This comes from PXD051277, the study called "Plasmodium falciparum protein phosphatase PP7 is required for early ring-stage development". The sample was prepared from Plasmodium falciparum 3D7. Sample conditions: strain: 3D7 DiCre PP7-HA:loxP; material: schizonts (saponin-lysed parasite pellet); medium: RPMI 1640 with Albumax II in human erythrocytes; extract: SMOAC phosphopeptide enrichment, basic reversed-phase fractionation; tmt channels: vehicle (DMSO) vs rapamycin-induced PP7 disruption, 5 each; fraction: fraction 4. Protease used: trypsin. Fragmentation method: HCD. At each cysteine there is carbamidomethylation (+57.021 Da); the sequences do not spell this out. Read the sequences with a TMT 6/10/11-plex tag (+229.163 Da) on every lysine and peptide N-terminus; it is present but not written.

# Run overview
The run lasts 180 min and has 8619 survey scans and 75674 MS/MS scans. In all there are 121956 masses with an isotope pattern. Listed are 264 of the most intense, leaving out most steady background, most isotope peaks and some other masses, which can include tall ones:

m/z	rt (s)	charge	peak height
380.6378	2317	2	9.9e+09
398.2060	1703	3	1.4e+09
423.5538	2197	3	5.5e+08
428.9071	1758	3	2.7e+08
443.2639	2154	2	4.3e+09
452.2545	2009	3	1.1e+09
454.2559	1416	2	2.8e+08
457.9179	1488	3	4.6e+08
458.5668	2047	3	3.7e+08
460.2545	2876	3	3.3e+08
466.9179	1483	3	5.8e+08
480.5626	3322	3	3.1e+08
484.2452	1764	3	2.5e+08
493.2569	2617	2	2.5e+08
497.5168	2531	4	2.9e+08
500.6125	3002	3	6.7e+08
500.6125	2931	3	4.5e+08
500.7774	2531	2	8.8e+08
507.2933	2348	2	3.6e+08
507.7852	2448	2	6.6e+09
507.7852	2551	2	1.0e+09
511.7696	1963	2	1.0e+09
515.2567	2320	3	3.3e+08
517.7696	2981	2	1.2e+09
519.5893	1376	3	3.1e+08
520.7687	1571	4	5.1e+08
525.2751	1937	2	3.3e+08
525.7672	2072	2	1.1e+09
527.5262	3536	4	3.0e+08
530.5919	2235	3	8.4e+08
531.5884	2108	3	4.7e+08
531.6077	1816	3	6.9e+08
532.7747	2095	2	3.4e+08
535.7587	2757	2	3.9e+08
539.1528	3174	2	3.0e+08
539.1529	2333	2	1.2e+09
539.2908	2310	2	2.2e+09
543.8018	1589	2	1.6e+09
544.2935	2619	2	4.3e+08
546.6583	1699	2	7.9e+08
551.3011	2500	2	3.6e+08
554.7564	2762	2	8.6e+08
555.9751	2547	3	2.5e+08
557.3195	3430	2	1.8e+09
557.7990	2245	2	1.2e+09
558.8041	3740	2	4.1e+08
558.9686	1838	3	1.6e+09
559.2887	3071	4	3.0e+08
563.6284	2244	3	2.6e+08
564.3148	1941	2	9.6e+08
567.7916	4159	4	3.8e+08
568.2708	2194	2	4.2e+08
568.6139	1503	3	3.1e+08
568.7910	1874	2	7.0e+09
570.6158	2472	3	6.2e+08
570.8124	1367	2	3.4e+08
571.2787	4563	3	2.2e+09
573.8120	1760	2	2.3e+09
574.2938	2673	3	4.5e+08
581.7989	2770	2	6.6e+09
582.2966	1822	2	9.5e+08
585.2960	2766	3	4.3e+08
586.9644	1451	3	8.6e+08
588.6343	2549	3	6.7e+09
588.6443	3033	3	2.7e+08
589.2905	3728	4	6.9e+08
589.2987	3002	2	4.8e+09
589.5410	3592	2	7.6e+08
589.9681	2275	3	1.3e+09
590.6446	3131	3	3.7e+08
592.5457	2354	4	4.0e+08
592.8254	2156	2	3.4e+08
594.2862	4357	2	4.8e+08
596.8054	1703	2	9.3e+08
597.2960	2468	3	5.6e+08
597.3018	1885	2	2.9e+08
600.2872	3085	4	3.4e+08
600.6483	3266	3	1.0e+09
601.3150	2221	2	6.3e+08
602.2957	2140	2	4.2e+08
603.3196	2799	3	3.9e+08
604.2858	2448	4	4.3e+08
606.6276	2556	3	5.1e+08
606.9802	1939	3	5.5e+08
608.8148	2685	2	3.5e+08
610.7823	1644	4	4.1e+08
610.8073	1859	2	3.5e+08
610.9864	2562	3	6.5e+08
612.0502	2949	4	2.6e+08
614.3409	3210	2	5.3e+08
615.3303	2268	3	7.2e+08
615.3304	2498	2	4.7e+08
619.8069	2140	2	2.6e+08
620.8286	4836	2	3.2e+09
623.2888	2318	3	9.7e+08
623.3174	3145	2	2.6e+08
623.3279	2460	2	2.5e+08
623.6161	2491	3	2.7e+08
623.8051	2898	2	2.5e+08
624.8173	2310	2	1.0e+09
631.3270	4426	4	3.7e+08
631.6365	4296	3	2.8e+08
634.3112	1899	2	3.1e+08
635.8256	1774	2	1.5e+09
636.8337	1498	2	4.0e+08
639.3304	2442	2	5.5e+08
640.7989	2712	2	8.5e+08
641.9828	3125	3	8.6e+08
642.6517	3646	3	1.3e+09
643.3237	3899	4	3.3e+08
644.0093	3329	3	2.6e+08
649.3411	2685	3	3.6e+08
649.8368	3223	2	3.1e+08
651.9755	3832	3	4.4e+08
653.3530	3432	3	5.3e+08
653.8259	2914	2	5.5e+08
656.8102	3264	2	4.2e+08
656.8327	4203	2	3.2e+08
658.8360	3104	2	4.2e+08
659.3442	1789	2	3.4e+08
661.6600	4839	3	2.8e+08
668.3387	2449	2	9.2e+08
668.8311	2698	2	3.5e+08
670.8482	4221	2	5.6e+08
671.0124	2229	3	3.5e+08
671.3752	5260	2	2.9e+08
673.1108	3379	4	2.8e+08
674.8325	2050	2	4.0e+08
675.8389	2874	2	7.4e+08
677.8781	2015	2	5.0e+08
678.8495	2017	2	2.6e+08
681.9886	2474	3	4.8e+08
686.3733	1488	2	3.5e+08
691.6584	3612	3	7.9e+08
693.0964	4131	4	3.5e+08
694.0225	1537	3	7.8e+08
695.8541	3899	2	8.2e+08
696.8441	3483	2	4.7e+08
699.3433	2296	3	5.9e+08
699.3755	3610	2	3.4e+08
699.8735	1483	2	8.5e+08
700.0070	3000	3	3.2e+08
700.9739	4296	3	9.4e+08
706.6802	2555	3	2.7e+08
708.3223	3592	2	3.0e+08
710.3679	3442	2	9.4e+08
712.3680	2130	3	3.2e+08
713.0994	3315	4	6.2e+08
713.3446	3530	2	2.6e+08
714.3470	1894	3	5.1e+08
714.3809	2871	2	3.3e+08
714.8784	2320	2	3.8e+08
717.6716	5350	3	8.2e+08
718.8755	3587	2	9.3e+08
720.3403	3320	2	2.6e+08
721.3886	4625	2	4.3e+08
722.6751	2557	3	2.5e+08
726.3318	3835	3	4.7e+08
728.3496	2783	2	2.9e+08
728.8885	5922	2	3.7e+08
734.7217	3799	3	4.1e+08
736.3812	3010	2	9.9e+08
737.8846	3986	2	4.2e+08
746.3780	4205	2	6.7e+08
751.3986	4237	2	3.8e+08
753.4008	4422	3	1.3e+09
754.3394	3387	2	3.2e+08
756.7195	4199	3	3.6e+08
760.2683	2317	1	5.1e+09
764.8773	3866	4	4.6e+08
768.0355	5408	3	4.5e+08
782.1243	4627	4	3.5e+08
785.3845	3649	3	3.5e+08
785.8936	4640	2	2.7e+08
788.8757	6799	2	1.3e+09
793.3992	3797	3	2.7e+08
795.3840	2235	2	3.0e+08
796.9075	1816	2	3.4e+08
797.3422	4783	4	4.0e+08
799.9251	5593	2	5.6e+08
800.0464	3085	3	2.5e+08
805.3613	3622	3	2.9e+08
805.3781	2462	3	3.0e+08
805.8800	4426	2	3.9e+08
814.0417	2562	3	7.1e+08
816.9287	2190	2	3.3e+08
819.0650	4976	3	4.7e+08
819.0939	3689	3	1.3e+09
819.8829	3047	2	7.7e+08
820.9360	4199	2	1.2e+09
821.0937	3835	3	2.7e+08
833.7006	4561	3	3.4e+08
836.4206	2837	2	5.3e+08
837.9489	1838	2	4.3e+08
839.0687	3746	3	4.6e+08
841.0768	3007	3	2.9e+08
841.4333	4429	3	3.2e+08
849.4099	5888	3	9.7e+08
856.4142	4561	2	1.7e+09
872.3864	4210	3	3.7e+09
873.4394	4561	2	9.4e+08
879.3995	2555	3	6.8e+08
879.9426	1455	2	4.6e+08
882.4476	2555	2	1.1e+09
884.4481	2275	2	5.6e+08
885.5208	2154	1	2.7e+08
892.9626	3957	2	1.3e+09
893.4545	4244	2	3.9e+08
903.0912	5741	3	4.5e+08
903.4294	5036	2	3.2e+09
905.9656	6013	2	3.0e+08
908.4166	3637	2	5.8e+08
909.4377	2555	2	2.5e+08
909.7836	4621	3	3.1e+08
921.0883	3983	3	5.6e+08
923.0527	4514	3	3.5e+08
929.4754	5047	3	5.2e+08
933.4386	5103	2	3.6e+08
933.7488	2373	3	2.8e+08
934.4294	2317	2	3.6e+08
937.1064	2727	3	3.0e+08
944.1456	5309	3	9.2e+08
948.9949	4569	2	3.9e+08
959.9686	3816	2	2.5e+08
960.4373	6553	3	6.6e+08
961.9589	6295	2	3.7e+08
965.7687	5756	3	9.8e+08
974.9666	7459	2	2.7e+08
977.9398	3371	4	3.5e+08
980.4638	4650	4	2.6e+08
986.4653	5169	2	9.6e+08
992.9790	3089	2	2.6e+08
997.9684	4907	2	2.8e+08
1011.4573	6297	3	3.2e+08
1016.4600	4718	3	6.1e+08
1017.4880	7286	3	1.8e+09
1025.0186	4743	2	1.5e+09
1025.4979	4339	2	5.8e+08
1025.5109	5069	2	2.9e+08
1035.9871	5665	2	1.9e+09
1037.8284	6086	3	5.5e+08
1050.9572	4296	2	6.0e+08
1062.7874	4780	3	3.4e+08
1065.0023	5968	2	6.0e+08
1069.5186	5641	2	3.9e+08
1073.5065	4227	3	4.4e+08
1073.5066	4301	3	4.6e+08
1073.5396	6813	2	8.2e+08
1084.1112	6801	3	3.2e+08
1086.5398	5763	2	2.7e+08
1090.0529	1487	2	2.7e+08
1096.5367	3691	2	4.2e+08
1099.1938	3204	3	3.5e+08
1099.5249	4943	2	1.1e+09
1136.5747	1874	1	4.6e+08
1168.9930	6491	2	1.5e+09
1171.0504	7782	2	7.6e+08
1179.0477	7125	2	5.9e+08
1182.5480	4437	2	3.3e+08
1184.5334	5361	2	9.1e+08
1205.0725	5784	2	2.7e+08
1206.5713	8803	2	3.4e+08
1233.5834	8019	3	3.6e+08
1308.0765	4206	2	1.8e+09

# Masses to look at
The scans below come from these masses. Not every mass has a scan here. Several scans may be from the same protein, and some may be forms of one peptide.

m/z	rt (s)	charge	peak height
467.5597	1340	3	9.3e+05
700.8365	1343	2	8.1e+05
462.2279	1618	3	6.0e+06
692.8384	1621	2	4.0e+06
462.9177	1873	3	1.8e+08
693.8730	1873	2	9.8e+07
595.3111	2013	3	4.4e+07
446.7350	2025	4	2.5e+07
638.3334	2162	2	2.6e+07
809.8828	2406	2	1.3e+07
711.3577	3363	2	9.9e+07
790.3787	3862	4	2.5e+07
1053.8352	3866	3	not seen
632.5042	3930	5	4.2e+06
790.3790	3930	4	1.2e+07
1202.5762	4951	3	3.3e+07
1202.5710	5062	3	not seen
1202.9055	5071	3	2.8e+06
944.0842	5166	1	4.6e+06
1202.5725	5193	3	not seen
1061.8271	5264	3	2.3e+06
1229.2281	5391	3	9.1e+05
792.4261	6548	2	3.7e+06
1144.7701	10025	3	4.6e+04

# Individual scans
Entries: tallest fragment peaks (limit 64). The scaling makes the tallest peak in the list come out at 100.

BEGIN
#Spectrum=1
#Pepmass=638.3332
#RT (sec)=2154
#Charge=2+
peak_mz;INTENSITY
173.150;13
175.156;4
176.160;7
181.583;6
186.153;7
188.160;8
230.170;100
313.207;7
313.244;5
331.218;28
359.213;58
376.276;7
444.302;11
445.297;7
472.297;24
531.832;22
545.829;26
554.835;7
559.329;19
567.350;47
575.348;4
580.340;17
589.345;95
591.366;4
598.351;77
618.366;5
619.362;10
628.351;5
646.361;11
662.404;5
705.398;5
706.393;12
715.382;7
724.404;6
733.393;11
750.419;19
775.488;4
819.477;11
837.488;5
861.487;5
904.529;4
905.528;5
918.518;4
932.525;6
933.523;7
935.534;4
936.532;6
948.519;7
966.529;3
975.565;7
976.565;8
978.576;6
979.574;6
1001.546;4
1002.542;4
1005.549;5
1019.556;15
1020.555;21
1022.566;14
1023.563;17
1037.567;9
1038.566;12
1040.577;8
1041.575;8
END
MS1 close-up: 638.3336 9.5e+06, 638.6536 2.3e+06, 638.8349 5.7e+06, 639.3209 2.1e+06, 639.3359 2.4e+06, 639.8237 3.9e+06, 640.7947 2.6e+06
Peptide: EISSSKS[+79.9663]
How sure: 0.99
From: GPN-loop GTPase 1 (PF3D7_1201500, Q8I630)
Fragment ions: 359.21 b1 +E; 472.30 b2 +I; 559.33 b3 +S; 646.36 b4 +S; 733.39 b5 +S; 545.83 b6^2 +K; 445.30 y2-H3PO4; 619.36 y4-H3PO4; 706.39 y5-H3PO4; 819.48 y6-H3PO4; 628.35 b4-H2O; 715.38 b5-H2O; 331.22 a1; 444.30 a2; 618.37 a4; 705.40 a5; 589.35 parent-H3PO4^2; 230.17 intact tag

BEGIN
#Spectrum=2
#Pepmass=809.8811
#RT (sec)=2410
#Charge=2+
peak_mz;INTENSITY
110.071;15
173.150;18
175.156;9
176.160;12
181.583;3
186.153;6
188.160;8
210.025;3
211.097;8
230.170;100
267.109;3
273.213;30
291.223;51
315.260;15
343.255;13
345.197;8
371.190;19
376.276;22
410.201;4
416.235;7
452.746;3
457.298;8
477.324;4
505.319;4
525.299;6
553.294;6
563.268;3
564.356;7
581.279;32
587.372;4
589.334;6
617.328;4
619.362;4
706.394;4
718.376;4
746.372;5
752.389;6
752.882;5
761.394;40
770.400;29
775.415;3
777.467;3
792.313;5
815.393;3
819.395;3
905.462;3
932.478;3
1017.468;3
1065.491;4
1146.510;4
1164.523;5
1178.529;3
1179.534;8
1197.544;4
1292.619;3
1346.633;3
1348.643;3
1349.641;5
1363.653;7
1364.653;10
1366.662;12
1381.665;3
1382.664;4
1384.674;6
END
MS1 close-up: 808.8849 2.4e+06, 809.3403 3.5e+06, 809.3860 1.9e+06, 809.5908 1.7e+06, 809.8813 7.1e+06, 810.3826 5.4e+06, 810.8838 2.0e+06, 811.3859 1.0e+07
Peptide: INCES[+79.9663]SNEK
How sure: 0.90
From: GPN-loop GTPase 1 (PF3D7_1201500, Q8I630)
Fragment ions: 376.28 y1 +K; 505.32 y2 +E; 619.36 y3 +N; 706.39 y4 +S; 343.26 b1 +I; 457.30 b2 +N; 617.33 b3 +C; 746.37 b4 +E; 775.42 y5-H3PO4; 1178.53 y8-H3PO4; 815.39 b5-H3PO4; 315.26 a1; 589.33 a3; 718.38 a4; 230.17 intact tag

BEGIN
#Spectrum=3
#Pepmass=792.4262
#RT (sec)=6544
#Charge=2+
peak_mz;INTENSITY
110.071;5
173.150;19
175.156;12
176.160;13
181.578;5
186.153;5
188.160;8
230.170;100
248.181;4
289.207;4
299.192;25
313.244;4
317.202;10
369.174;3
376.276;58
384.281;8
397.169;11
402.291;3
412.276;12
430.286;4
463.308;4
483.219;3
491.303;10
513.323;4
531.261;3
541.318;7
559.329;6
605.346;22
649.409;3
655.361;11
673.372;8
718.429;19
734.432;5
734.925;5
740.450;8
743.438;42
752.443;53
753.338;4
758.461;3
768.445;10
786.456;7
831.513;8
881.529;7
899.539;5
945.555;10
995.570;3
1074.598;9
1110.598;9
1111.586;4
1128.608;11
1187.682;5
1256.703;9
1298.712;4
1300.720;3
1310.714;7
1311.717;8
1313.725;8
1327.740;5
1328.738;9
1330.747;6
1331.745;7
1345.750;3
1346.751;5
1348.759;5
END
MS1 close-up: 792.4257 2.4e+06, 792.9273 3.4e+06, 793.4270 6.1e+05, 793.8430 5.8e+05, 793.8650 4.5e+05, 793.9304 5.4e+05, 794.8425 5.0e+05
Peptide: S[+79.9663]IENLLNDK
How sure: 0.99
From: Putative autophagy-related protein 11 (ATG11, Q8I659)
Fragment ions: 376.28 y1 +K; 491.30 y2 +D; 605.35 y3 +N; 718.43 y4 +L; 831.51 y5 +L; 945.56 y6 +N; 1074.60 y7 +E; 1187.68 y8 +I; 397.17 b1 +S[+79.9663]; 753.34 b4 +IEN; 412.28 b2-H3PO4; 541.32 b3-H3PO4; 655.36 b4-H3PO4; 768.45 b5-H3PO4; 881.53 b6-H3PO4; 995.57 b7-H3PO4; 1110.60 b8-H3PO4; 369.17 a1; 743.44 parent-H3PO4^2; 230.17 intact tag

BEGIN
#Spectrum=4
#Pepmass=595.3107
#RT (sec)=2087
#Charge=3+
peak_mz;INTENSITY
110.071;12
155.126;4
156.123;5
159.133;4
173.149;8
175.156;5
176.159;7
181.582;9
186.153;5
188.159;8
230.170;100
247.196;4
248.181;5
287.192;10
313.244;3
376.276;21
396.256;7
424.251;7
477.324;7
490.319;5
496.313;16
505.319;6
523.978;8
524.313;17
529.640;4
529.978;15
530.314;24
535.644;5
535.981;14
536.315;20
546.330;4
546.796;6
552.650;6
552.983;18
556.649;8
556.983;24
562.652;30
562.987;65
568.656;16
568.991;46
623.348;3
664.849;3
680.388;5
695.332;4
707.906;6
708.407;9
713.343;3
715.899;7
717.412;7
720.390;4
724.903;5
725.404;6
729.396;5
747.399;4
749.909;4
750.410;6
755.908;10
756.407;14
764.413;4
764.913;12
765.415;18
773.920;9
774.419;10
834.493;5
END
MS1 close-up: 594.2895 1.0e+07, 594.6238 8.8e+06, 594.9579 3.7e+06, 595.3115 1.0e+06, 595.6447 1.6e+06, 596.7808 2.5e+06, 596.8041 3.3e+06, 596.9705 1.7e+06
Peptide: GHS[+79.9663]SDKEEK
How sure: 0.70
Could also be: GHSS[+79.9663]DKEEK (0.30)
Same sequence; the site is what is uncertain.
From: Putative autophagy-related protein 11 (ATG11, Q8I659)
Fragment ions, taking the likeliest candidate: 376.28 y1 +K; 505.32 y2 +E; 496.31 y4^2 +KE; 287.19 b1 +G; 424.25 b2 +H; 695.33 b5-H3PO4; 396.26 a2; 562.65 parent-H3PO4^3; 110.07 H immonium; 230.17 intact tag

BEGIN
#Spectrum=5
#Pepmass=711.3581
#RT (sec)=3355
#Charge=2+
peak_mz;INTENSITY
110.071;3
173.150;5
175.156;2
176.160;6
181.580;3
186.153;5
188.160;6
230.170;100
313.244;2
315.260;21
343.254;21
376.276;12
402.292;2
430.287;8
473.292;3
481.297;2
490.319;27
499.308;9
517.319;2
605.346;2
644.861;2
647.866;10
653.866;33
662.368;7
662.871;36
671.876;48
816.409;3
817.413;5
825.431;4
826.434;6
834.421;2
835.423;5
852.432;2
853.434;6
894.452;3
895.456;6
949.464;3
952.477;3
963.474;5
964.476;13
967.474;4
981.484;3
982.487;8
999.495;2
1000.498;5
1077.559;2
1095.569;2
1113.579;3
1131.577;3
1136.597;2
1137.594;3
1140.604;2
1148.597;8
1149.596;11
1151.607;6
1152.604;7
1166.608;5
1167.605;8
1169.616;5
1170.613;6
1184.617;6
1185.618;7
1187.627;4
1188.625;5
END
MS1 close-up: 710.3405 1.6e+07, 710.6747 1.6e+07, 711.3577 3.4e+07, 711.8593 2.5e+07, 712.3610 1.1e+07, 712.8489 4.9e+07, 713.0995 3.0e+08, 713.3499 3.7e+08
Peptide: ISS[+79.9663]YGDNK
How sure: 0.98
From: GPN-loop GTPase 1 (PF3D7_1201500, Q8I630)
Fragment ions: 376.28 y1 +K; 490.32 y2 +N; 605.35 y3 +D; 662.37 y4 +G; 825.43 y5 +Y; 343.25 b1 +I; 430.29 b2 +S; 473.29 y2-NH3; 894.45 y6-H3PO4; 981.48 y7-H3PO4; 499.31 b3-H3PO4; 834.42 b6-H3PO4; 315.26 a1; 402.29 a2; 230.17 intact tag

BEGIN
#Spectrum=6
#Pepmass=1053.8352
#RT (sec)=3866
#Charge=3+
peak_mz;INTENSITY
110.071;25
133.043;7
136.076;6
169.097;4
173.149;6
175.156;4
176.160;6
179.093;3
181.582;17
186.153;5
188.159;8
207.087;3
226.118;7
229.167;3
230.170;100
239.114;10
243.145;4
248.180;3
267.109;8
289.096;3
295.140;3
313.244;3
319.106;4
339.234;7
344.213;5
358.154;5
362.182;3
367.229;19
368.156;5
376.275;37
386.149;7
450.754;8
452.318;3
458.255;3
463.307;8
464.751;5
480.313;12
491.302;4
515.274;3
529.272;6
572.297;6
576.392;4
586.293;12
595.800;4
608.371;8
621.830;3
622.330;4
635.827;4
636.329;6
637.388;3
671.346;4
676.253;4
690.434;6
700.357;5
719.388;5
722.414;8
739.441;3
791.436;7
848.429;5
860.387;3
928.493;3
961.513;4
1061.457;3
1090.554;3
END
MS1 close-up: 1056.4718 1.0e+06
Peptide: HLQNS[+79.9663]HENVAIYDTHEIENNDK picked at isotope +1
How sure: 0.99
From: Putative autophagy-related protein 11 (ATG11, Q8I659)
Fragment ions: 376.28 y1 +K; 491.30 y2 +D; 719.39 y4 +NN; 848.43 y5 +E; 961.51 y6 +I; 1090.55 y7 +E; 367.23 b1 +H; 480.31 b2 +L; 608.37 b3 +Q; 722.41 b4 +N; 791.44 b5-H3PO4; 928.49 b6-H3PO4; 464.75 b6-H3PO4^2; 529.27 b7-H3PO4^2; 586.29 b8-H3PO4^2; 635.83 b9-H3PO4^2; 671.35 b10-H3PO4^2; 339.23 a1; 452.32 a2; 368.16 internal THE; 110.07 H immonium; 136.08 Y immonium; 230.17 intact tag; 636.33 b9-H3PO4^2 M+1

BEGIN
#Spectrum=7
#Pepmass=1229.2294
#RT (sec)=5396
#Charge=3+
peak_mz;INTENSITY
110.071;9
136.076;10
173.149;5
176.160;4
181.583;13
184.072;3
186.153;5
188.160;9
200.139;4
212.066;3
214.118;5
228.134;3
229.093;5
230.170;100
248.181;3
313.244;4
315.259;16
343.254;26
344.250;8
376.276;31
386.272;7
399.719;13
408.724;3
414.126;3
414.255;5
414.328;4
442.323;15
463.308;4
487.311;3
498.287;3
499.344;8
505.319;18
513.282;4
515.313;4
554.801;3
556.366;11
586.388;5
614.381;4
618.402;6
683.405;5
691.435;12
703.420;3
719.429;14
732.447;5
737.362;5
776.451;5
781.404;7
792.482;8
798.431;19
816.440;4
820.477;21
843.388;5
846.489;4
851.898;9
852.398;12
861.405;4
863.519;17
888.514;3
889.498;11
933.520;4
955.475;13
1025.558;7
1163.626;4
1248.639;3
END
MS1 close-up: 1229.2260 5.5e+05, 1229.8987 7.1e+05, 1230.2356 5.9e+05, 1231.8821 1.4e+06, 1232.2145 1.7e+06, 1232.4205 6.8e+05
Peptide: REVS[+79.9663]DLNTYS[+79.9663]DNDVNVNINNSSNNIEK
How sure: 0.45
Could also be: REVS[+79.9663]DLNTY[+79.9663]SDNDVNVNINNSSNNIEK (0.25); REVS[+79.9663]DLNT[+79.9663]YSDNDVNVNINNSSNNIEK (0.10); REVS[+79.9663]DLNTYSDNDVNVNINNS[+79.9663]SNNIEK (0.05)
Same sequence; the site is what is uncertain.
From: GPN-loop GTPase 1 (PF3D7_1201500, Q8I630)
Fragment ions, taking the likeliest candidate: 376.28 y1 +K; 505.32 y2 +E; 618.40 y3 +I; 732.45 y4 +N; 846.49 y5 +N; 933.52 y6 +S; 1248.64 y9 +NNS; 386.27 b1 +R; 515.31 b2 +E; 614.38 b3 +V; 487.31 y2-H2O; 498.29 b2-NH3; 683.41 b4-H3PO4; 798.43 b5-H3PO4; 399.72 b5-H3PO4^2; 1025.56 b7-H3PO4; 513.28 b7-H3PO4^2; 586.39 a3; 136.08 Y immonium; 230.17 intact tag

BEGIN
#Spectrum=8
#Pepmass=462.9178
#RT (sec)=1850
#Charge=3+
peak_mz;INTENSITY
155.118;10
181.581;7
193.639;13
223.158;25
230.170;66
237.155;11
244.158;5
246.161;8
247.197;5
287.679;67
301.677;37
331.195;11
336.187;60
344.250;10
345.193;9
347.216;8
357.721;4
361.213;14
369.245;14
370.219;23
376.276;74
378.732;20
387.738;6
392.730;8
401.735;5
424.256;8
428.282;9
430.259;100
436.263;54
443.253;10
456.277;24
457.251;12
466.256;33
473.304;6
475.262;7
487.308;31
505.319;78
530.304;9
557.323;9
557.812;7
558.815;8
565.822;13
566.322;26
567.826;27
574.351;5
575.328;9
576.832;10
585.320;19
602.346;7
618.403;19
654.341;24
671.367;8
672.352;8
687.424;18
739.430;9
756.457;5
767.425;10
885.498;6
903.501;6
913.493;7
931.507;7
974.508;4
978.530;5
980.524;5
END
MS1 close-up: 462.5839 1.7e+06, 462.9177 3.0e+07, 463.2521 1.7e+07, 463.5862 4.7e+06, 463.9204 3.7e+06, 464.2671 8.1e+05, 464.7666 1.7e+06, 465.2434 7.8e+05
Peptide: RSES[+79.9663]LEK
How sure: 0.98
From: MtN3-like protein (PF3D7_0216600, O96245)
Fragment ions: 376.28 y1 +K; 505.32 y2 +E; 618.40 y3 +L; 193.64 b1^2 +R; 473.30 b2 +S; 237.16 b2^2; 602.35 b3 +E; 301.68 b3^2; 487.31 y2-H2O; 244.16 y2-H2O^2; 687.42 y4-H3PO4; 903.50 y6-H3PO4; 456.28 b2-NH3; 585.32 b3-NH3; 671.37 b4-H3PO4; 336.19 b4-H3PO4^2; 392.73 b5-H3PO4^2; 913.49 b6-H3PO4; 574.35 a3; 430.26 parent-H3PO4^3; 230.17 intact tag

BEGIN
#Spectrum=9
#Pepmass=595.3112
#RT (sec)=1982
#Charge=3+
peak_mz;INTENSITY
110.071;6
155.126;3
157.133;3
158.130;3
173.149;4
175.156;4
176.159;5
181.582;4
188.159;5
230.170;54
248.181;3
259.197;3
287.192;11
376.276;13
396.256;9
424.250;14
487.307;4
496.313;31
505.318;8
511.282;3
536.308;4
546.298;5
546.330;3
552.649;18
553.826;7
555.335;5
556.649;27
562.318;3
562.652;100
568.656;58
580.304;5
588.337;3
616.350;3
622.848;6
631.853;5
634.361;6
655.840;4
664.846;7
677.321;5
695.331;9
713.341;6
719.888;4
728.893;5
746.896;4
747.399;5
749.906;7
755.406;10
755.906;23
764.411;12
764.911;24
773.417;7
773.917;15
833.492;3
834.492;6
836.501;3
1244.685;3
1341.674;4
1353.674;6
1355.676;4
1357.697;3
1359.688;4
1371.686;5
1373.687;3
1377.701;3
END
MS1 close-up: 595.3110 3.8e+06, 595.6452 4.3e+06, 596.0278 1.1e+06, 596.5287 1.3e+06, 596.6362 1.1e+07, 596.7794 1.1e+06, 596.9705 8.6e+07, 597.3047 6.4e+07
Peptide: GHSS[+79.9663]DKEEK
How sure: 0.99
From: Putative autophagy-related protein 11 (ATG11, Q8I659)
Fragment ions: 376.28 y1 +K; 505.32 y2 +E; 634.36 y3 +E; 496.31 y4^2 +K; 553.83 y5^2 +D; 287.19 b1 +G; 424.25 b2 +H; 511.28 b3 +S; 487.31 y2-H2O; 616.35 y3-H2O; 588.34 y6-H3PO4^2; 631.85 y7-H3PO4^2; 580.30 b4-H3PO4; 695.33 b5-H3PO4; 655.84 b8-H3PO4^2; 259.20 a1; 396.26 a2; 562.65 parent-H3PO4^3; 110.07 H immonium; 230.17 intact tag

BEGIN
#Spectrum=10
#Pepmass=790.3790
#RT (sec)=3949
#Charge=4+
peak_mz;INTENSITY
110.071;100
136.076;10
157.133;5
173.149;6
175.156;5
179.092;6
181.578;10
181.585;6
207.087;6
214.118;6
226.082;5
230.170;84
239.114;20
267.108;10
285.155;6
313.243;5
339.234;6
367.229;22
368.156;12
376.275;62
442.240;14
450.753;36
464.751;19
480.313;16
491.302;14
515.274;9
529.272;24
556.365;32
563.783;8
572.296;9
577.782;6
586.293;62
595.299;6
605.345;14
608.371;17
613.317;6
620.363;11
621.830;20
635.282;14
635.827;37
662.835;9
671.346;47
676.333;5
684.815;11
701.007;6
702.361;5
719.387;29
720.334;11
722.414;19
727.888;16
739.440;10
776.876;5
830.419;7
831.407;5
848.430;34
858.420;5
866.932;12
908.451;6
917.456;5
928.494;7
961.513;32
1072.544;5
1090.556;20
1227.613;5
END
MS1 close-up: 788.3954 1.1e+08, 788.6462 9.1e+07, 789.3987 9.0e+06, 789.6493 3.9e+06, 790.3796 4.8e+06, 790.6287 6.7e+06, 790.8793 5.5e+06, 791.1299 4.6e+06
Peptide: HLQNS[+79.9663]HENVAIYDTHEIENNDK
How sure: 0.99
From: Putative autophagy-related protein 11 (ATG11, Q8I659)
Fragment ions: 376.28 y1 +K; 491.30 y2 +D; 605.35 y3 +N; 719.39 y4 +N; 848.43 y5 +E; 961.51 y6 +I; 1090.56 y7 +E; 1227.61 y8 +H; 367.23 b1 +H; 480.31 b2 +L; 608.37 b3 +Q; 722.41 b4 +N; 635.28 b8^2; 684.82 b9^2 +V; 720.33 b10^2 +A; 776.88 b11^2 +I; 702.36 y4-NH3; 830.42 y5-H2O; 831.41 y5-NH3; 1072.54 y7-H2O; 928.49 b6-H3PO4; 464.75 b6-H3PO4^2; 529.27 b7-H3PO4^2; 586.29 b8-H3PO4^2; 635.83 b9-H3PO4^2; 671.35 b10-H3PO4^2; 727.89 b11-H3PO4^2; 866.93 b13-H3PO4^2; 917.46 b14-H3PO4^2; 339.23 a1; 214.12 internal NV; 239.11 internal TH; 267.11 internal HE; 285.16 internal NVA; 368.16 internal THE; 110.07 H immonium; 136.08 Y immonium; 230.17 intact tag

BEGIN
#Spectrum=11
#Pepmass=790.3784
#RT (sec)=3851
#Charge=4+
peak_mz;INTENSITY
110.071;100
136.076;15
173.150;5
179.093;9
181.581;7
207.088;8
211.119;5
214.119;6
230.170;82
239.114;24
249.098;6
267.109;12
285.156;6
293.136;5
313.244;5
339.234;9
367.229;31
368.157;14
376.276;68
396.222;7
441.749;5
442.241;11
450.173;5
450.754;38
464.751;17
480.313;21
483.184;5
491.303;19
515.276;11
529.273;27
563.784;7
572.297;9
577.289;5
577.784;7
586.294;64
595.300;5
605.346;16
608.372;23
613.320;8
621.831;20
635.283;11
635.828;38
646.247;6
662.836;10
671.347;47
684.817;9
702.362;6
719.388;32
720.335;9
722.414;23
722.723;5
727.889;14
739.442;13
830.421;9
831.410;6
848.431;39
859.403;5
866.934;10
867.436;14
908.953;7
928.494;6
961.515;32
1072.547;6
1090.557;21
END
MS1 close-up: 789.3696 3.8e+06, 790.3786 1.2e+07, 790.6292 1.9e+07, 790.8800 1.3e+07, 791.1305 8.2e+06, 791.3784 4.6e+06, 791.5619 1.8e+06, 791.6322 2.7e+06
Same precursor as scan 10, but 2 min earlier. Shared peaks include scan 10's b10^2, y1, y2, y3, y4, y5, y6 and y7.
Peptide: HLQNS[+79.9663]HENVAIYDTHEIENNDK
How sure: 0.99
From: Putative autophagy-related protein 11 (ATG11, Q8I659)
Fragment ions: 376.28 y1 +K; 491.30 y2 +D; 605.35 y3 +N; 719.39 y4 +N; 848.43 y5 +E; 961.52 y6 +I; 1090.56 y7 +E; 367.23 b1 +H; 480.31 b2 +L; 608.37 b3 +Q; 722.41 b4 +N; 635.28 b8^2; 684.82 b9^2 +V; 720.34 b10^2 +A; 702.36 y4-NH3; 830.42 y5-H2O; 831.41 y5-NH3; 1072.55 y7-H2O; 396.22 b5-H3PO4^2; 928.49 b6-H3PO4; 464.75 b6-H3PO4^2; 529.27 b7-H3PO4^2; 586.29 b8-H3PO4^2; 635.83 b9-H3PO4^2; 671.35 b10-H3PO4^2; 727.89 b11-H3PO4^2; 866.93 b13-H3PO4^2; 339.23 a1; 211.12 internal TH-CO; 214.12 internal NV; 239.11 internal TH; 249.10 internal HE-H2O; 267.11 internal HE; 285.16 internal NVA; 368.16 internal THE; 483.18 internal DTHE; 110.07 H immonium; 136.08 Y immonium; 230.17 intact tag; 867.44 b13-H3PO4^2 M+1

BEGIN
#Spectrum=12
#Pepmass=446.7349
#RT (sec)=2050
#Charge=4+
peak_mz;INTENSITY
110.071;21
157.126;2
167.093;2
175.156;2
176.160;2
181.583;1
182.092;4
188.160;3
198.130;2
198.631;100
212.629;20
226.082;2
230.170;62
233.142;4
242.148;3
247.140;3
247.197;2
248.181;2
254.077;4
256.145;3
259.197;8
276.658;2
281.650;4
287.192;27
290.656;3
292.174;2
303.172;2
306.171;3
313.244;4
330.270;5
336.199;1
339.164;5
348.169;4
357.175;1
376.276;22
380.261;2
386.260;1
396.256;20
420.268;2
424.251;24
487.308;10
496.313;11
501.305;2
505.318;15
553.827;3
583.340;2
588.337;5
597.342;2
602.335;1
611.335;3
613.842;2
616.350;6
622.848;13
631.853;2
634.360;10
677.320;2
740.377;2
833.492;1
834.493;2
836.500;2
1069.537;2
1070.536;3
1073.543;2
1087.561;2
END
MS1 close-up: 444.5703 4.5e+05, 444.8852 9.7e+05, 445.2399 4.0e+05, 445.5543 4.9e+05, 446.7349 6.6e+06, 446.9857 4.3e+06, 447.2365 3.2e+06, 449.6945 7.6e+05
Same neutral mass as scan 9, in a different charge state. Shared peaks include scan 9's b1, b2, y1, y2, y3, y4^2 and y5^2.
Peptide: GHSS[+79.9663]DKEEK
How sure: 0.75
Could also be: GHS[+79.9663]SDKEEK (0.20)
Same sequence; the site is what is uncertain.
From: Putative autophagy-related protein 11 (ATG11, Q8I659)
Fragment ions, taking the likeliest candidate: 376.28 y1 +K; 505.32 y2 +E; 634.36 y3 +E; 496.31 y4^2 +K; 553.83 y5^2 +D; 287.19 b1 +G; 424.25 b2 +H; 212.63 b2^2; 256.15 b3^2 +S; 487.31 y2-H2O; 616.35 y3-H2O; 588.34 y6-H3PO4^2; 631.85 y7-H3PO4^2; 247.14 b3-H2O^2; 290.66 b4-H3PO4^2; 348.17 b5-H3PO4^2; 259.20 a1; 396.26 a2; 602.34 internal DKE; 110.07 H immonium; 230.17 intact tag

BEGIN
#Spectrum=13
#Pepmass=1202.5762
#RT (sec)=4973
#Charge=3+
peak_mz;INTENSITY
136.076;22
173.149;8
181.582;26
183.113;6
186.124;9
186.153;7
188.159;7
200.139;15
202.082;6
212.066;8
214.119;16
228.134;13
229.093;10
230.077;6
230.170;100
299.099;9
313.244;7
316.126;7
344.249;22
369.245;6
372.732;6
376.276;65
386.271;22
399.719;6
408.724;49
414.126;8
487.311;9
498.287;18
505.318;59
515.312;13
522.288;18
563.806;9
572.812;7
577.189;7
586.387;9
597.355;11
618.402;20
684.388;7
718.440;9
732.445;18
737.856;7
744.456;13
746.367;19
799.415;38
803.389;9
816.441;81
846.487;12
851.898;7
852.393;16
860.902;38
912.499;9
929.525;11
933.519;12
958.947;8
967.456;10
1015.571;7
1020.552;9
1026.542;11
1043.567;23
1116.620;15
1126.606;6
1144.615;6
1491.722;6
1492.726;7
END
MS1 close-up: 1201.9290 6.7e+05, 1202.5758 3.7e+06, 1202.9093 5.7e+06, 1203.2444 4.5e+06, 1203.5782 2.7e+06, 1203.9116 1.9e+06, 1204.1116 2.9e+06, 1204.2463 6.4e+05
Peptide: REVSDLNTYS[+79.9663]DNDVNVNINNSSNNIEK
How sure: 0.95
From: GPN-loop GTPase 1 (PF3D7_1201500, Q8I630)
Fragment ions: 376.28 y1 +K; 505.32 y2 +E; 618.40 y3 +I; 732.45 y4 +N; 846.49 y5 +N; 933.52 y6 +S; 1020.55 y7 +S; 386.27 b1 +R; 515.31 b2 +E; 816.44 b5 +VSD; 408.72 b5^2; 929.53 b6 +L; 1043.57 b7 +N; 522.29 b7^2; 1144.62 b8 +T; 572.81 b8^2; 487.31 y2-H2O; 498.29 b2-NH3; 597.36 b3-NH3; 684.39 b4-NH3; 799.42 b5-NH3; 399.72 b5-H2O^2; 912.50 b6-NH3; 1026.54 b7-NH3; 1126.61 b8-H2O; 563.81 b8-H2O^2; 1491.72 b11-H3PO4; 746.37 b11-H3PO4^2; 803.39 b12-H3PO4^2; 860.90 b13-H3PO4^2; 967.46 b15-H3PO4^2; 586.39 a3; 1015.57 a7; 1116.62 a8; 186.12 internal VN-CO; 200.14 internal LN-CO; 202.08 internal NS; 214.12 internal VN; 228.13 internal LN; 229.09 internal NN; 230.08 internal DN; 316.13 internal NNS; 136.08 Y immonium; 230.17 intact tag; 1492.73 b11-H3PO4 M+1

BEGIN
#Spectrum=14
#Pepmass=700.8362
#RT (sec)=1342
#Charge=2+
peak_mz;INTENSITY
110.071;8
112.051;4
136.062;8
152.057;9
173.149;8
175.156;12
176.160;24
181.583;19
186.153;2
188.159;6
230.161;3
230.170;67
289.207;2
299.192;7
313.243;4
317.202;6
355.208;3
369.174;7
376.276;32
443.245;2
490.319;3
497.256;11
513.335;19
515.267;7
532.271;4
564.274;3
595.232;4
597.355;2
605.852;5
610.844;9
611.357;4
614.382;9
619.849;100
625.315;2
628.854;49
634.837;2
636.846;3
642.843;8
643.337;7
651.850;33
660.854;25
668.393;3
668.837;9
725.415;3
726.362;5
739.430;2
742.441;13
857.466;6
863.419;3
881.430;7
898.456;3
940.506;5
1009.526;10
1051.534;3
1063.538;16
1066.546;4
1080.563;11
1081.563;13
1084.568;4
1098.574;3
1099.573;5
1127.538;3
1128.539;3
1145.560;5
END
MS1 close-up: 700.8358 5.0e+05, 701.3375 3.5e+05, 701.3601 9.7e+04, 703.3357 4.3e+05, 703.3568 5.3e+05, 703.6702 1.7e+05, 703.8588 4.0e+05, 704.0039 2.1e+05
Peptide: S[+79.9663]M[+15.9949]DQTHK
How sure: 0.99
From: Putative autophagy-related protein 11 (ATG11, Q8I659)
Fragment ions: 376.28 y1 +K; 513.34 y2 +H; 614.38 y3 +T; 742.44 y4 +Q; 857.47 y5 +D; 597.36 y3-NH3; 725.42 y4-NH3; 940.51 y6-CH4SO; 595.23 b3-CH4SO; 369.17 a1; 651.85 parent-H3PO4^2; 668.84 parent-CH4SO^2; 110.07 H immonium; 230.17 intact tag

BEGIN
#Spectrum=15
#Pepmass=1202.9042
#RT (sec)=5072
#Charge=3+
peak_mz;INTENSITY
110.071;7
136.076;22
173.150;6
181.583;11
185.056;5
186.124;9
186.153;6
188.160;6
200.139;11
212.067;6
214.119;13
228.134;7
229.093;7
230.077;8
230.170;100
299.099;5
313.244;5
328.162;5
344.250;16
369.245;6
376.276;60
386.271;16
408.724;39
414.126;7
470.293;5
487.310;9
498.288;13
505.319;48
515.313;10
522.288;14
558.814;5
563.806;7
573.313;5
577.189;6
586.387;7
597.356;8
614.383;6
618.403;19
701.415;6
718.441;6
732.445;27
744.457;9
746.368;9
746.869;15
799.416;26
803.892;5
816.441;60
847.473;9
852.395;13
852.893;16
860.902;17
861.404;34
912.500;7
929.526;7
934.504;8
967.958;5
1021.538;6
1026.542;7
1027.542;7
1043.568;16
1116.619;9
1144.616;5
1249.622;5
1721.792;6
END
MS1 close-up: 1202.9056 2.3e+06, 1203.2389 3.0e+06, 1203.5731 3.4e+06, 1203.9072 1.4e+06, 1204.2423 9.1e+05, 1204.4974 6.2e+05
Against scan 13, the neutral mass is about 0.98 Da heavier. The peaks in common include that scan's b6, b7, b7^2, b8, y1, y2, y3 and y4. Shifted by that mass: scan 13's y5 to 847.47, y6 to 934.50.
Peptide: REVSDLNTYSDNDVNVNINNS[+79.9663]SN[+0.9840]NIEK
How sure: 0.85
Could also be: something else (0.15)
From: GPN-loop GTPase 1 (PF3D7_1201500, Q8I630)
Fragment ions: 376.28 y1 +K; 505.32 y2 +E; 618.40 y3 +I; 732.45 y4 +N; 847.47 y5 +N[+0.9840]; 934.50 y6 +S; 386.27 b1 +R; 515.31 b2 +E; 614.38 b3 +V; 701.42 b4 +S; 816.44 b5 +D; 408.72 b5^2; 929.53 b6 +L; 1043.57 b7 +N; 522.29 b7^2; 1144.62 b8 +T; 487.31 y2-H2O; 498.29 b2-NH3; 597.36 b3-NH3; 799.42 b5-NH3; 912.50 b6-NH3; 1026.54 b7-NH3; 563.81 b8-H2O^2; 746.37 b11-H2O^2; 1721.79 b13-NH3; 860.90 b13-H2O^2; 967.96 b15-NH3^2; 586.39 a3; 1116.62 a8; 186.12 internal VN-CO; 200.14 internal LN-CO; 214.12 internal VN; 228.13 internal LN; 229.09 internal NN; 230.08 internal DN; 328.16 internal NVN; 136.08 Y immonium; 230.17 intact tag; 746.87 b11-H2O^2 M+1; 861.40 b13-H2O^2 M+1; 1027.54 b7-NH3 M+1

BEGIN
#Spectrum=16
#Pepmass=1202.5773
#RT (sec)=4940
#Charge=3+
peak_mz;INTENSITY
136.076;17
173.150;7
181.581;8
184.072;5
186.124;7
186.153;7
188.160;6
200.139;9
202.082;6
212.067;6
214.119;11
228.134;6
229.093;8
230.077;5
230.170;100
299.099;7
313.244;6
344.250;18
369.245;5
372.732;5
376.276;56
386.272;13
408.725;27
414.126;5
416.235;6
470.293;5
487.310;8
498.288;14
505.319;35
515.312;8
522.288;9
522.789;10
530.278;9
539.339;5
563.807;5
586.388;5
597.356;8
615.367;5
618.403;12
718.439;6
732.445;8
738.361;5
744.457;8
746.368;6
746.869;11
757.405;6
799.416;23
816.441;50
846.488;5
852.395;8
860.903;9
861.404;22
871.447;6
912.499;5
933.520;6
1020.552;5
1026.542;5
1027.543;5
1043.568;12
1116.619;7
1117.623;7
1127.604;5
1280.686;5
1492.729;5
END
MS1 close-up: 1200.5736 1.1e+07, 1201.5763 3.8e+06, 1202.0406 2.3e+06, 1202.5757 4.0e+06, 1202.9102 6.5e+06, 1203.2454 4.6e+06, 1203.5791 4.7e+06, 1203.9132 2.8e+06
Same precursor as scan 13. A modification may sit on another residue here, which would move the fragments between the two sites. Shared peaks include scan 13's b7^2, y1, y2, y3, y4, y5, y6 and y7.
Peptide: REVSDLNT[+79.9663]YSDNDVNVNINNSSNNIEK
How sure: 0.70
Could also be: REVSDLNTYS[+79.9663]DNDVNVNINNSSNNIEK (0.25)
Same sequence; the site is what is uncertain.
From: GPN-loop GTPase 1 (PF3D7_1201500, Q8I630)
Fragment ions, taking the likeliest candidate: 376.28 y1 +K; 505.32 y2 +E; 618.40 y3 +I; 732.45 y4 +N; 846.49 y5 +N; 933.52 y6 +S; 1020.55 y7 +S; 386.27 b1 +R; 515.31 b2 +E; 816.44 b5 +VSD; 408.73 b5^2; 1043.57 b7 +LN; 522.29 b7^2; 487.31 y2-H2O; 498.29 b2-NH3; 597.36 b3-NH3; 799.42 b5-NH3; 912.50 b6-NH3; 1026.54 b7-NH3; 563.81 b8-H3PO4^2; 746.37 b11-H3PO4^2; 860.90 b13-H3PO4^2; 586.39 a3; 184.07 internal NS-H2O; 186.12 internal VN-CO; 200.14 internal LN-CO; 202.08 internal NS; 214.12 internal VN; 228.13 internal LN; 229.09 internal NN; 230.08 internal DN; 136.08 Y immonium; 230.17 intact tag; 522.79 b7^2 M+1; 746.87 b11-H3PO4^2 M+1; 1027.54 b7-NH3 M+1

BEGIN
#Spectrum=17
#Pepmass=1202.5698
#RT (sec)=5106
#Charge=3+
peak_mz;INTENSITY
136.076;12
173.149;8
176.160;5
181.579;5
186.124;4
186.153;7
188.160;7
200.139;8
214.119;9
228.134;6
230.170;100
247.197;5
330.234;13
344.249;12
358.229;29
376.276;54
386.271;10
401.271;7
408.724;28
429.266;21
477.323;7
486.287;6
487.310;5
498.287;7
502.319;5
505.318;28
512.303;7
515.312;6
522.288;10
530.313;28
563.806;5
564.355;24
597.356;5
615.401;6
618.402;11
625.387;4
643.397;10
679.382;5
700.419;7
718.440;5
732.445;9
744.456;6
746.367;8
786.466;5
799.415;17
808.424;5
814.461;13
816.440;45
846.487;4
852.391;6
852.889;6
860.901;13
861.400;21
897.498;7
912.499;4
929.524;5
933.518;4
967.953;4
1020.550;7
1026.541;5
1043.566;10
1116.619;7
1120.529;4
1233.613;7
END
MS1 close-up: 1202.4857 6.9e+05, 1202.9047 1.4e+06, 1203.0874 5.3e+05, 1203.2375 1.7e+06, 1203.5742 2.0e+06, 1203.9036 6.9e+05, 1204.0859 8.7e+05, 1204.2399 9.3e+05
Same precursor as scan 13, but 2 min later. A modification may sit on another residue here, which would move the fragments between the two sites. The peaks in common include scan 13's b7^2, y1, y2, y3, y4, y5, y6 and y7.
Peptide: REVSDLNT[+79.9663]YSDNDVNVNINNSSNNIEK
How sure: 0.80
Could also be: REVSDLNTYS[+79.9663]DNDVNVNINNSSNNIEK (0.15)
Same sequence; the site is what is uncertain.
From: GPN-loop GTPase 1 (PF3D7_1201500, Q8I630)
Fragment ions, taking the likeliest candidate: 376.28 y1 +K; 505.32 y2 +E; 618.40 y3 +I; 732.45 y4 +N; 846.49 y5 +N; 933.52 y6 +S; 1020.55 y7 +S; 386.27 b1 +R; 515.31 b2 +E; 816.44 b5 +VSD; 408.72 b5^2; 929.52 b6 +L; 1043.57 b7 +N; 522.29 b7^2; 487.31 y2-H2O; 498.29 b2-NH3; 597.36 b3-NH3; 799.42 b5-NH3; 912.50 b6-NH3; 1026.54 b7-NH3; 563.81 b8-H3PO4^2; 746.37 b11-H3PO4^2; 860.90 b13-H3PO4^2; 186.12 internal VN-CO; 200.14 internal LN-CO; 214.12 internal VN; 228.13 internal LN; 136.08 Y immonium; 230.17 intact tag; 861.40 b13-H3PO4^2 M+1

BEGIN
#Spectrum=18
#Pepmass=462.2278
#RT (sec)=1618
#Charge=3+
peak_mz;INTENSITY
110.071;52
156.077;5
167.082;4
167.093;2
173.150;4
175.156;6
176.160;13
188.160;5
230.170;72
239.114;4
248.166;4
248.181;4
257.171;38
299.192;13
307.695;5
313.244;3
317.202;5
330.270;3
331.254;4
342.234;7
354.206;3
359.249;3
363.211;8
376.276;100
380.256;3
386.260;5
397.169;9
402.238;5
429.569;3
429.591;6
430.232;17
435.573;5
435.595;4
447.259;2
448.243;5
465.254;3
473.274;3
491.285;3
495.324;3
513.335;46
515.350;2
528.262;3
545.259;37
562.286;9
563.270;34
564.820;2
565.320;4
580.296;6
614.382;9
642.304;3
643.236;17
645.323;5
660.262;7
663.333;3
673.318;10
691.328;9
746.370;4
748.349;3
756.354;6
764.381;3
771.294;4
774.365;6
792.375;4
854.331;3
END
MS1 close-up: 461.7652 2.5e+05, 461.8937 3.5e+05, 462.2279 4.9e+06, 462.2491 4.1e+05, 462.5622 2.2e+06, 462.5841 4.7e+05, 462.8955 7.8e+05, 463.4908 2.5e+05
Compared with scan 14, the neutral mass is about 16.00 Da lighter. Shared peaks include scan 14's y1, y2 and y3.
Peptide: S[+79.9663]MDQTHK
How sure: 0.99
From: Putative autophagy-related protein 11 (ATG11, Q8I659)
Fragment ions: 376.28 y1 +K; 513.34 y2 +H; 257.17 y2^2; 614.38 y3 +T; 307.70 y3^2; 397.17 b1 +S[+79.9663]; 643.24 b3 +MD; 771.29 b4 +Q; 359.25 y1-NH3; 495.32 y2-H2O; 363.21 y4-NH3^2; 430.23 b2-H3PO4; 545.26 b3-H3PO4; 673.32 b4-H3PO4; 774.37 b5-H3PO4; 854.33 b5-H2O; 429.57 parent-H3PO4^3; 239.11 internal TH; 110.07 H immonium; 230.17 intact tag

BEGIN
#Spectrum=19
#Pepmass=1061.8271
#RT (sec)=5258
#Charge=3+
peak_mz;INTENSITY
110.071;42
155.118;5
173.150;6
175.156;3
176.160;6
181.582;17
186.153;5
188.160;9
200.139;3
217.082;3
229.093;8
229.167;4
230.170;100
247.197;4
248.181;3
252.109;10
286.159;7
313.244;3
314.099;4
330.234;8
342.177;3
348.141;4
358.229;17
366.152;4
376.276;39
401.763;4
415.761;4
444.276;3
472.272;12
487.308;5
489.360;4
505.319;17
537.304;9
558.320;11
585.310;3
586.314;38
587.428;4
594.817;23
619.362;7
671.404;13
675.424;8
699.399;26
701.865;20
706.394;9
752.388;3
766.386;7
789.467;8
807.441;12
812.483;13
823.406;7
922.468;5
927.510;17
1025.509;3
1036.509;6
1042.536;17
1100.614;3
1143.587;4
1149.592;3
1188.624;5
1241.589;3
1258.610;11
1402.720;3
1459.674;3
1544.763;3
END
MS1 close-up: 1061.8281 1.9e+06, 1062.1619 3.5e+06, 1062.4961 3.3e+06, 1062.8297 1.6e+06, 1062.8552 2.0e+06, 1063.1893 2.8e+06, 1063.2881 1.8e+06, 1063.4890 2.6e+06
Peptide: QNNILDDTDMS[+79.9663]IHNNLNDTSNEK
How sure: 0.99
From: GPN-loop GTPase 1 (PF3D7_1201500, Q8I630)
Fragment ions: 376.28 y1 +K; 505.32 y2 +E; 619.36 y3 +N; 706.39 y4 +S; 807.44 y5 +T; 922.47 y6 +D; 1036.51 y7 +N; 1149.59 y8 +L; 358.23 b1 +Q; 472.27 b2 +N; 586.31 b3 +N; 699.40 b4 +I; 812.48 b5 +L; 927.51 b6 +D; 1042.54 b7 +D; 1143.59 b8 +T; 1258.61 b9 +D; 487.31 y2-H2O; 1025.51 b7-NH3; 1241.59 b9-NH3; 330.23 a1; 444.28 a2; 558.32 a3; 671.40 a4; 217.08 internal DT; 229.09 internal NN; 252.11 internal HN; 342.18 internal NNI; 366.15 internal HNN; 110.07 H immonium; 230.17 intact tag

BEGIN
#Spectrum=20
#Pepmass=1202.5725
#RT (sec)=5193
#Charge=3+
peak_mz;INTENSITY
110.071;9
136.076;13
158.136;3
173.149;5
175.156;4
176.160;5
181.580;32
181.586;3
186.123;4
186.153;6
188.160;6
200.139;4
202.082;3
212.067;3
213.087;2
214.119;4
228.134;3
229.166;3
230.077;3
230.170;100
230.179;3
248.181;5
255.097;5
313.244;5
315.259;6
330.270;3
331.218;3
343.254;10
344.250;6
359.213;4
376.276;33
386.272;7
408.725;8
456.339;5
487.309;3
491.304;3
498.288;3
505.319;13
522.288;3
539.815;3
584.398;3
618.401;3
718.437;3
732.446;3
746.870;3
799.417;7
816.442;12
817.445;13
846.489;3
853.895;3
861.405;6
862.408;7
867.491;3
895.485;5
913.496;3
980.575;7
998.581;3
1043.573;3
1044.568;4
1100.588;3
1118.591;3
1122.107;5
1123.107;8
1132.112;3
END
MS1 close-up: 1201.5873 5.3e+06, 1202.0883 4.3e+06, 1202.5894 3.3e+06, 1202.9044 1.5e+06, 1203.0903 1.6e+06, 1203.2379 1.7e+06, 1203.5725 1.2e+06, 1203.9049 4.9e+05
Peptide: REVSDLNTYSDNDVNVNINNS[+79.9663]SNNIEK
How sure: 0.35
Could also be: REVSDLNTYSDNDVNVNINNSS[+79.9663]NNIEK (0.35); REVSDLNTY[+79.9663]SDNDVNVNINNSSNNIEK (0.15); something else (0.15)
Same sequence; the site is what is uncertain.
From: GPN-loop GTPase 1 (PF3D7_1201500, Q8I630)
Fragment ions, taking the likeliest candidate: 376.28 y1 +K; 505.32 y2 +E; 618.40 y3 +I; 732.45 y4 +N; 846.49 y5 +N; 386.27 b1 +R; 816.44 b5; 408.73 b5^2; 1043.57 b7 +LN; 522.29 b7^2; 487.31 y2-H2O; 498.29 b2-NH3; 799.42 b5-NH3; 136.08 Y immonium; 230.17 intact tag; 817.45 b5 M+1; 1044.57 b7 M+1

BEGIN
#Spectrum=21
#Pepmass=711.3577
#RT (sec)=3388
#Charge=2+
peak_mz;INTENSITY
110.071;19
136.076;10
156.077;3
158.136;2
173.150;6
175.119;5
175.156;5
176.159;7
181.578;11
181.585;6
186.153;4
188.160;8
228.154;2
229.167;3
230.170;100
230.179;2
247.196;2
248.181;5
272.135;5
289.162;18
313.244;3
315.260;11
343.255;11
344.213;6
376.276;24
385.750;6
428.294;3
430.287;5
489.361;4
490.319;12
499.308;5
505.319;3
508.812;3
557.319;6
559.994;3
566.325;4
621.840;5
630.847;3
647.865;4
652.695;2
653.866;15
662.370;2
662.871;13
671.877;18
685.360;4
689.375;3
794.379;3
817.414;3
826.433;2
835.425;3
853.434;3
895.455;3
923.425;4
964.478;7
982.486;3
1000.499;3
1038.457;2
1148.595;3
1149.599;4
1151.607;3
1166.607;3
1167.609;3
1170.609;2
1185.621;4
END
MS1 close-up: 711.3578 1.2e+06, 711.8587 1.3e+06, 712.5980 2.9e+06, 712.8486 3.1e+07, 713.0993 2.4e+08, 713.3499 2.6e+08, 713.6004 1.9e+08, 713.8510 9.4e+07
Same precursor as scan 5. Shared peaks include that scan's b1, b2, y1, y2 and y4.
Peptide: ISS[+79.9663]YGDNK
How sure: 0.55
Could also be: ISSY[+79.9663]GDNK (0.45)
Same sequence; the site is what is uncertain.
From: GPN-loop GTPase 1 (PF3D7_1201500, Q8I630)
Fragment ions, taking the likeliest candidate: 376.28 y1 +K; 490.32 y2 +N; 662.37 y4 +GD; 343.26 b1 +I; 430.29 b2 +S; 499.31 b3-H3PO4; 315.26 a1; 136.08 Y immonium; 230.17 intact tag

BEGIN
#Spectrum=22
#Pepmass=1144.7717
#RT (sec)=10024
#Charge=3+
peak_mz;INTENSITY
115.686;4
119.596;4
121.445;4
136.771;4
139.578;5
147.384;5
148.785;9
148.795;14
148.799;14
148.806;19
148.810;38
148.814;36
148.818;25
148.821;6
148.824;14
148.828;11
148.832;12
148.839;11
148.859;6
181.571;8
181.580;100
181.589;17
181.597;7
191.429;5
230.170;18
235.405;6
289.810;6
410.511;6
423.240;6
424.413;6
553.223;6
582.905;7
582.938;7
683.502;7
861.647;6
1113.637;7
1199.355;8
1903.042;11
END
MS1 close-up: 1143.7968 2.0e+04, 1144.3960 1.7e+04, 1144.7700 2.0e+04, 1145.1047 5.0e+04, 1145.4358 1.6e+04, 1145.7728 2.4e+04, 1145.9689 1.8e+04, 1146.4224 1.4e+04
Peptide: unassigned

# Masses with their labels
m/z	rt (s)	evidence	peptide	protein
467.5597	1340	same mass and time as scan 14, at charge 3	S[+79.9663]M[+15.9949]DQTHK	ATG11
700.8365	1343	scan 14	S[+79.9663]M[+15.9949]DQTHK	ATG11
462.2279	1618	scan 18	S[+79.9663]MDQTHK	ATG11
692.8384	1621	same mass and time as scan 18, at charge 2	S[+79.9663]MDQTHK	ATG11
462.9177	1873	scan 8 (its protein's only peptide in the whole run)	RSES[+79.9663]LEK	MtN3-like protein (O96245) (rests on one peptide)
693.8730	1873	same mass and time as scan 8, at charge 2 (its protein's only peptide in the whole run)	RSES[+79.9663]LEK	MtN3-like protein (O96245) (rests on one peptide)
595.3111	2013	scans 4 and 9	GHSS[+79.9663]DKEEK	ATG11
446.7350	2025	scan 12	GHSS[+79.9663]DKEEK (site uncertain)	ATG11
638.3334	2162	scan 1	EISSSKS[+79.9663]	GPN-loop GTPase 1 (Q8I630)
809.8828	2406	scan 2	INCES[+79.9663]SNEK	GPN-loop GTPase 1 (Q8I630)
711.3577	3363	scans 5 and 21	ISS[+79.9663]YGDNK	GPN-loop GTPase 1 (Q8I630)
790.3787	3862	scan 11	HLQNS[+79.9663]HENVAIYDTHEIENNDK	ATG11
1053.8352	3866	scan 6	HLQNS[+79.9663]HENVAIYDTHEIENNDK picked at isotope +1	ATG11
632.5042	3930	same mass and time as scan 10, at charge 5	HLQNS[+79.9663]HENVAIYDTHEIENNDK	ATG11
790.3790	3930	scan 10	HLQNS[+79.9663]HENVAIYDTHEIENNDK	ATG11
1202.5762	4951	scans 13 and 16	REVSDLNTYS[+79.9663]DNDVNVNINNSSNNIEK	GPN-loop GTPase 1 (Q8I630)
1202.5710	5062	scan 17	REVSDLNT[+79.9663]YSDNDVNVNINNSSNNIEK (site uncertain)	GPN-loop GTPase 1 (Q8I630)
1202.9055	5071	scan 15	REVSDLNTYSDNDVNVNINNS[+79.9663]SN[+0.9840]NIEK	GPN-loop GTPase 1 (Q8I630)
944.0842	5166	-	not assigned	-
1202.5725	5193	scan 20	REVSDLNTYSDNDVNVNINNS[+79.9663]SNNIEK (site uncertain)	GPN-loop GTPase 1 (Q8I630)
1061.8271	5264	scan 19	QNNILDDTDMS[+79.9663]IHNNLNDTSNEK	GPN-loop GTPase 1 (Q8I630)
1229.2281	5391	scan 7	REVS[+79.9663]DLNTYS[+79.9663]DNDVNVNINNSSNNIEK (site uncertain)	GPN-loop GTPase 1 (Q8I630)
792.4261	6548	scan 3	S[+79.9663]IENLLNDK	ATG11
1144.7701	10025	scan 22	not assigned	-

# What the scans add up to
- Scans 1, 2, 5, 7, 13, 15, 16, 17, 19, 20 and 21: 5 peptides of GPN-loop GTPase 1 (PF3D7_1201500, Q8I630). These scans cover residues 96-131, 147-177 and 491-497 of its 497 residues.
- Scans 3, 4, 6, 9, 10, 11, 12, 14 and 18: 4 peptides of Putative autophagy-related protein 11 (ATG11, Q8I659). These scans cover residues 34-42, 165-186, 955-961 and 1232-1240 of its 1383 residues.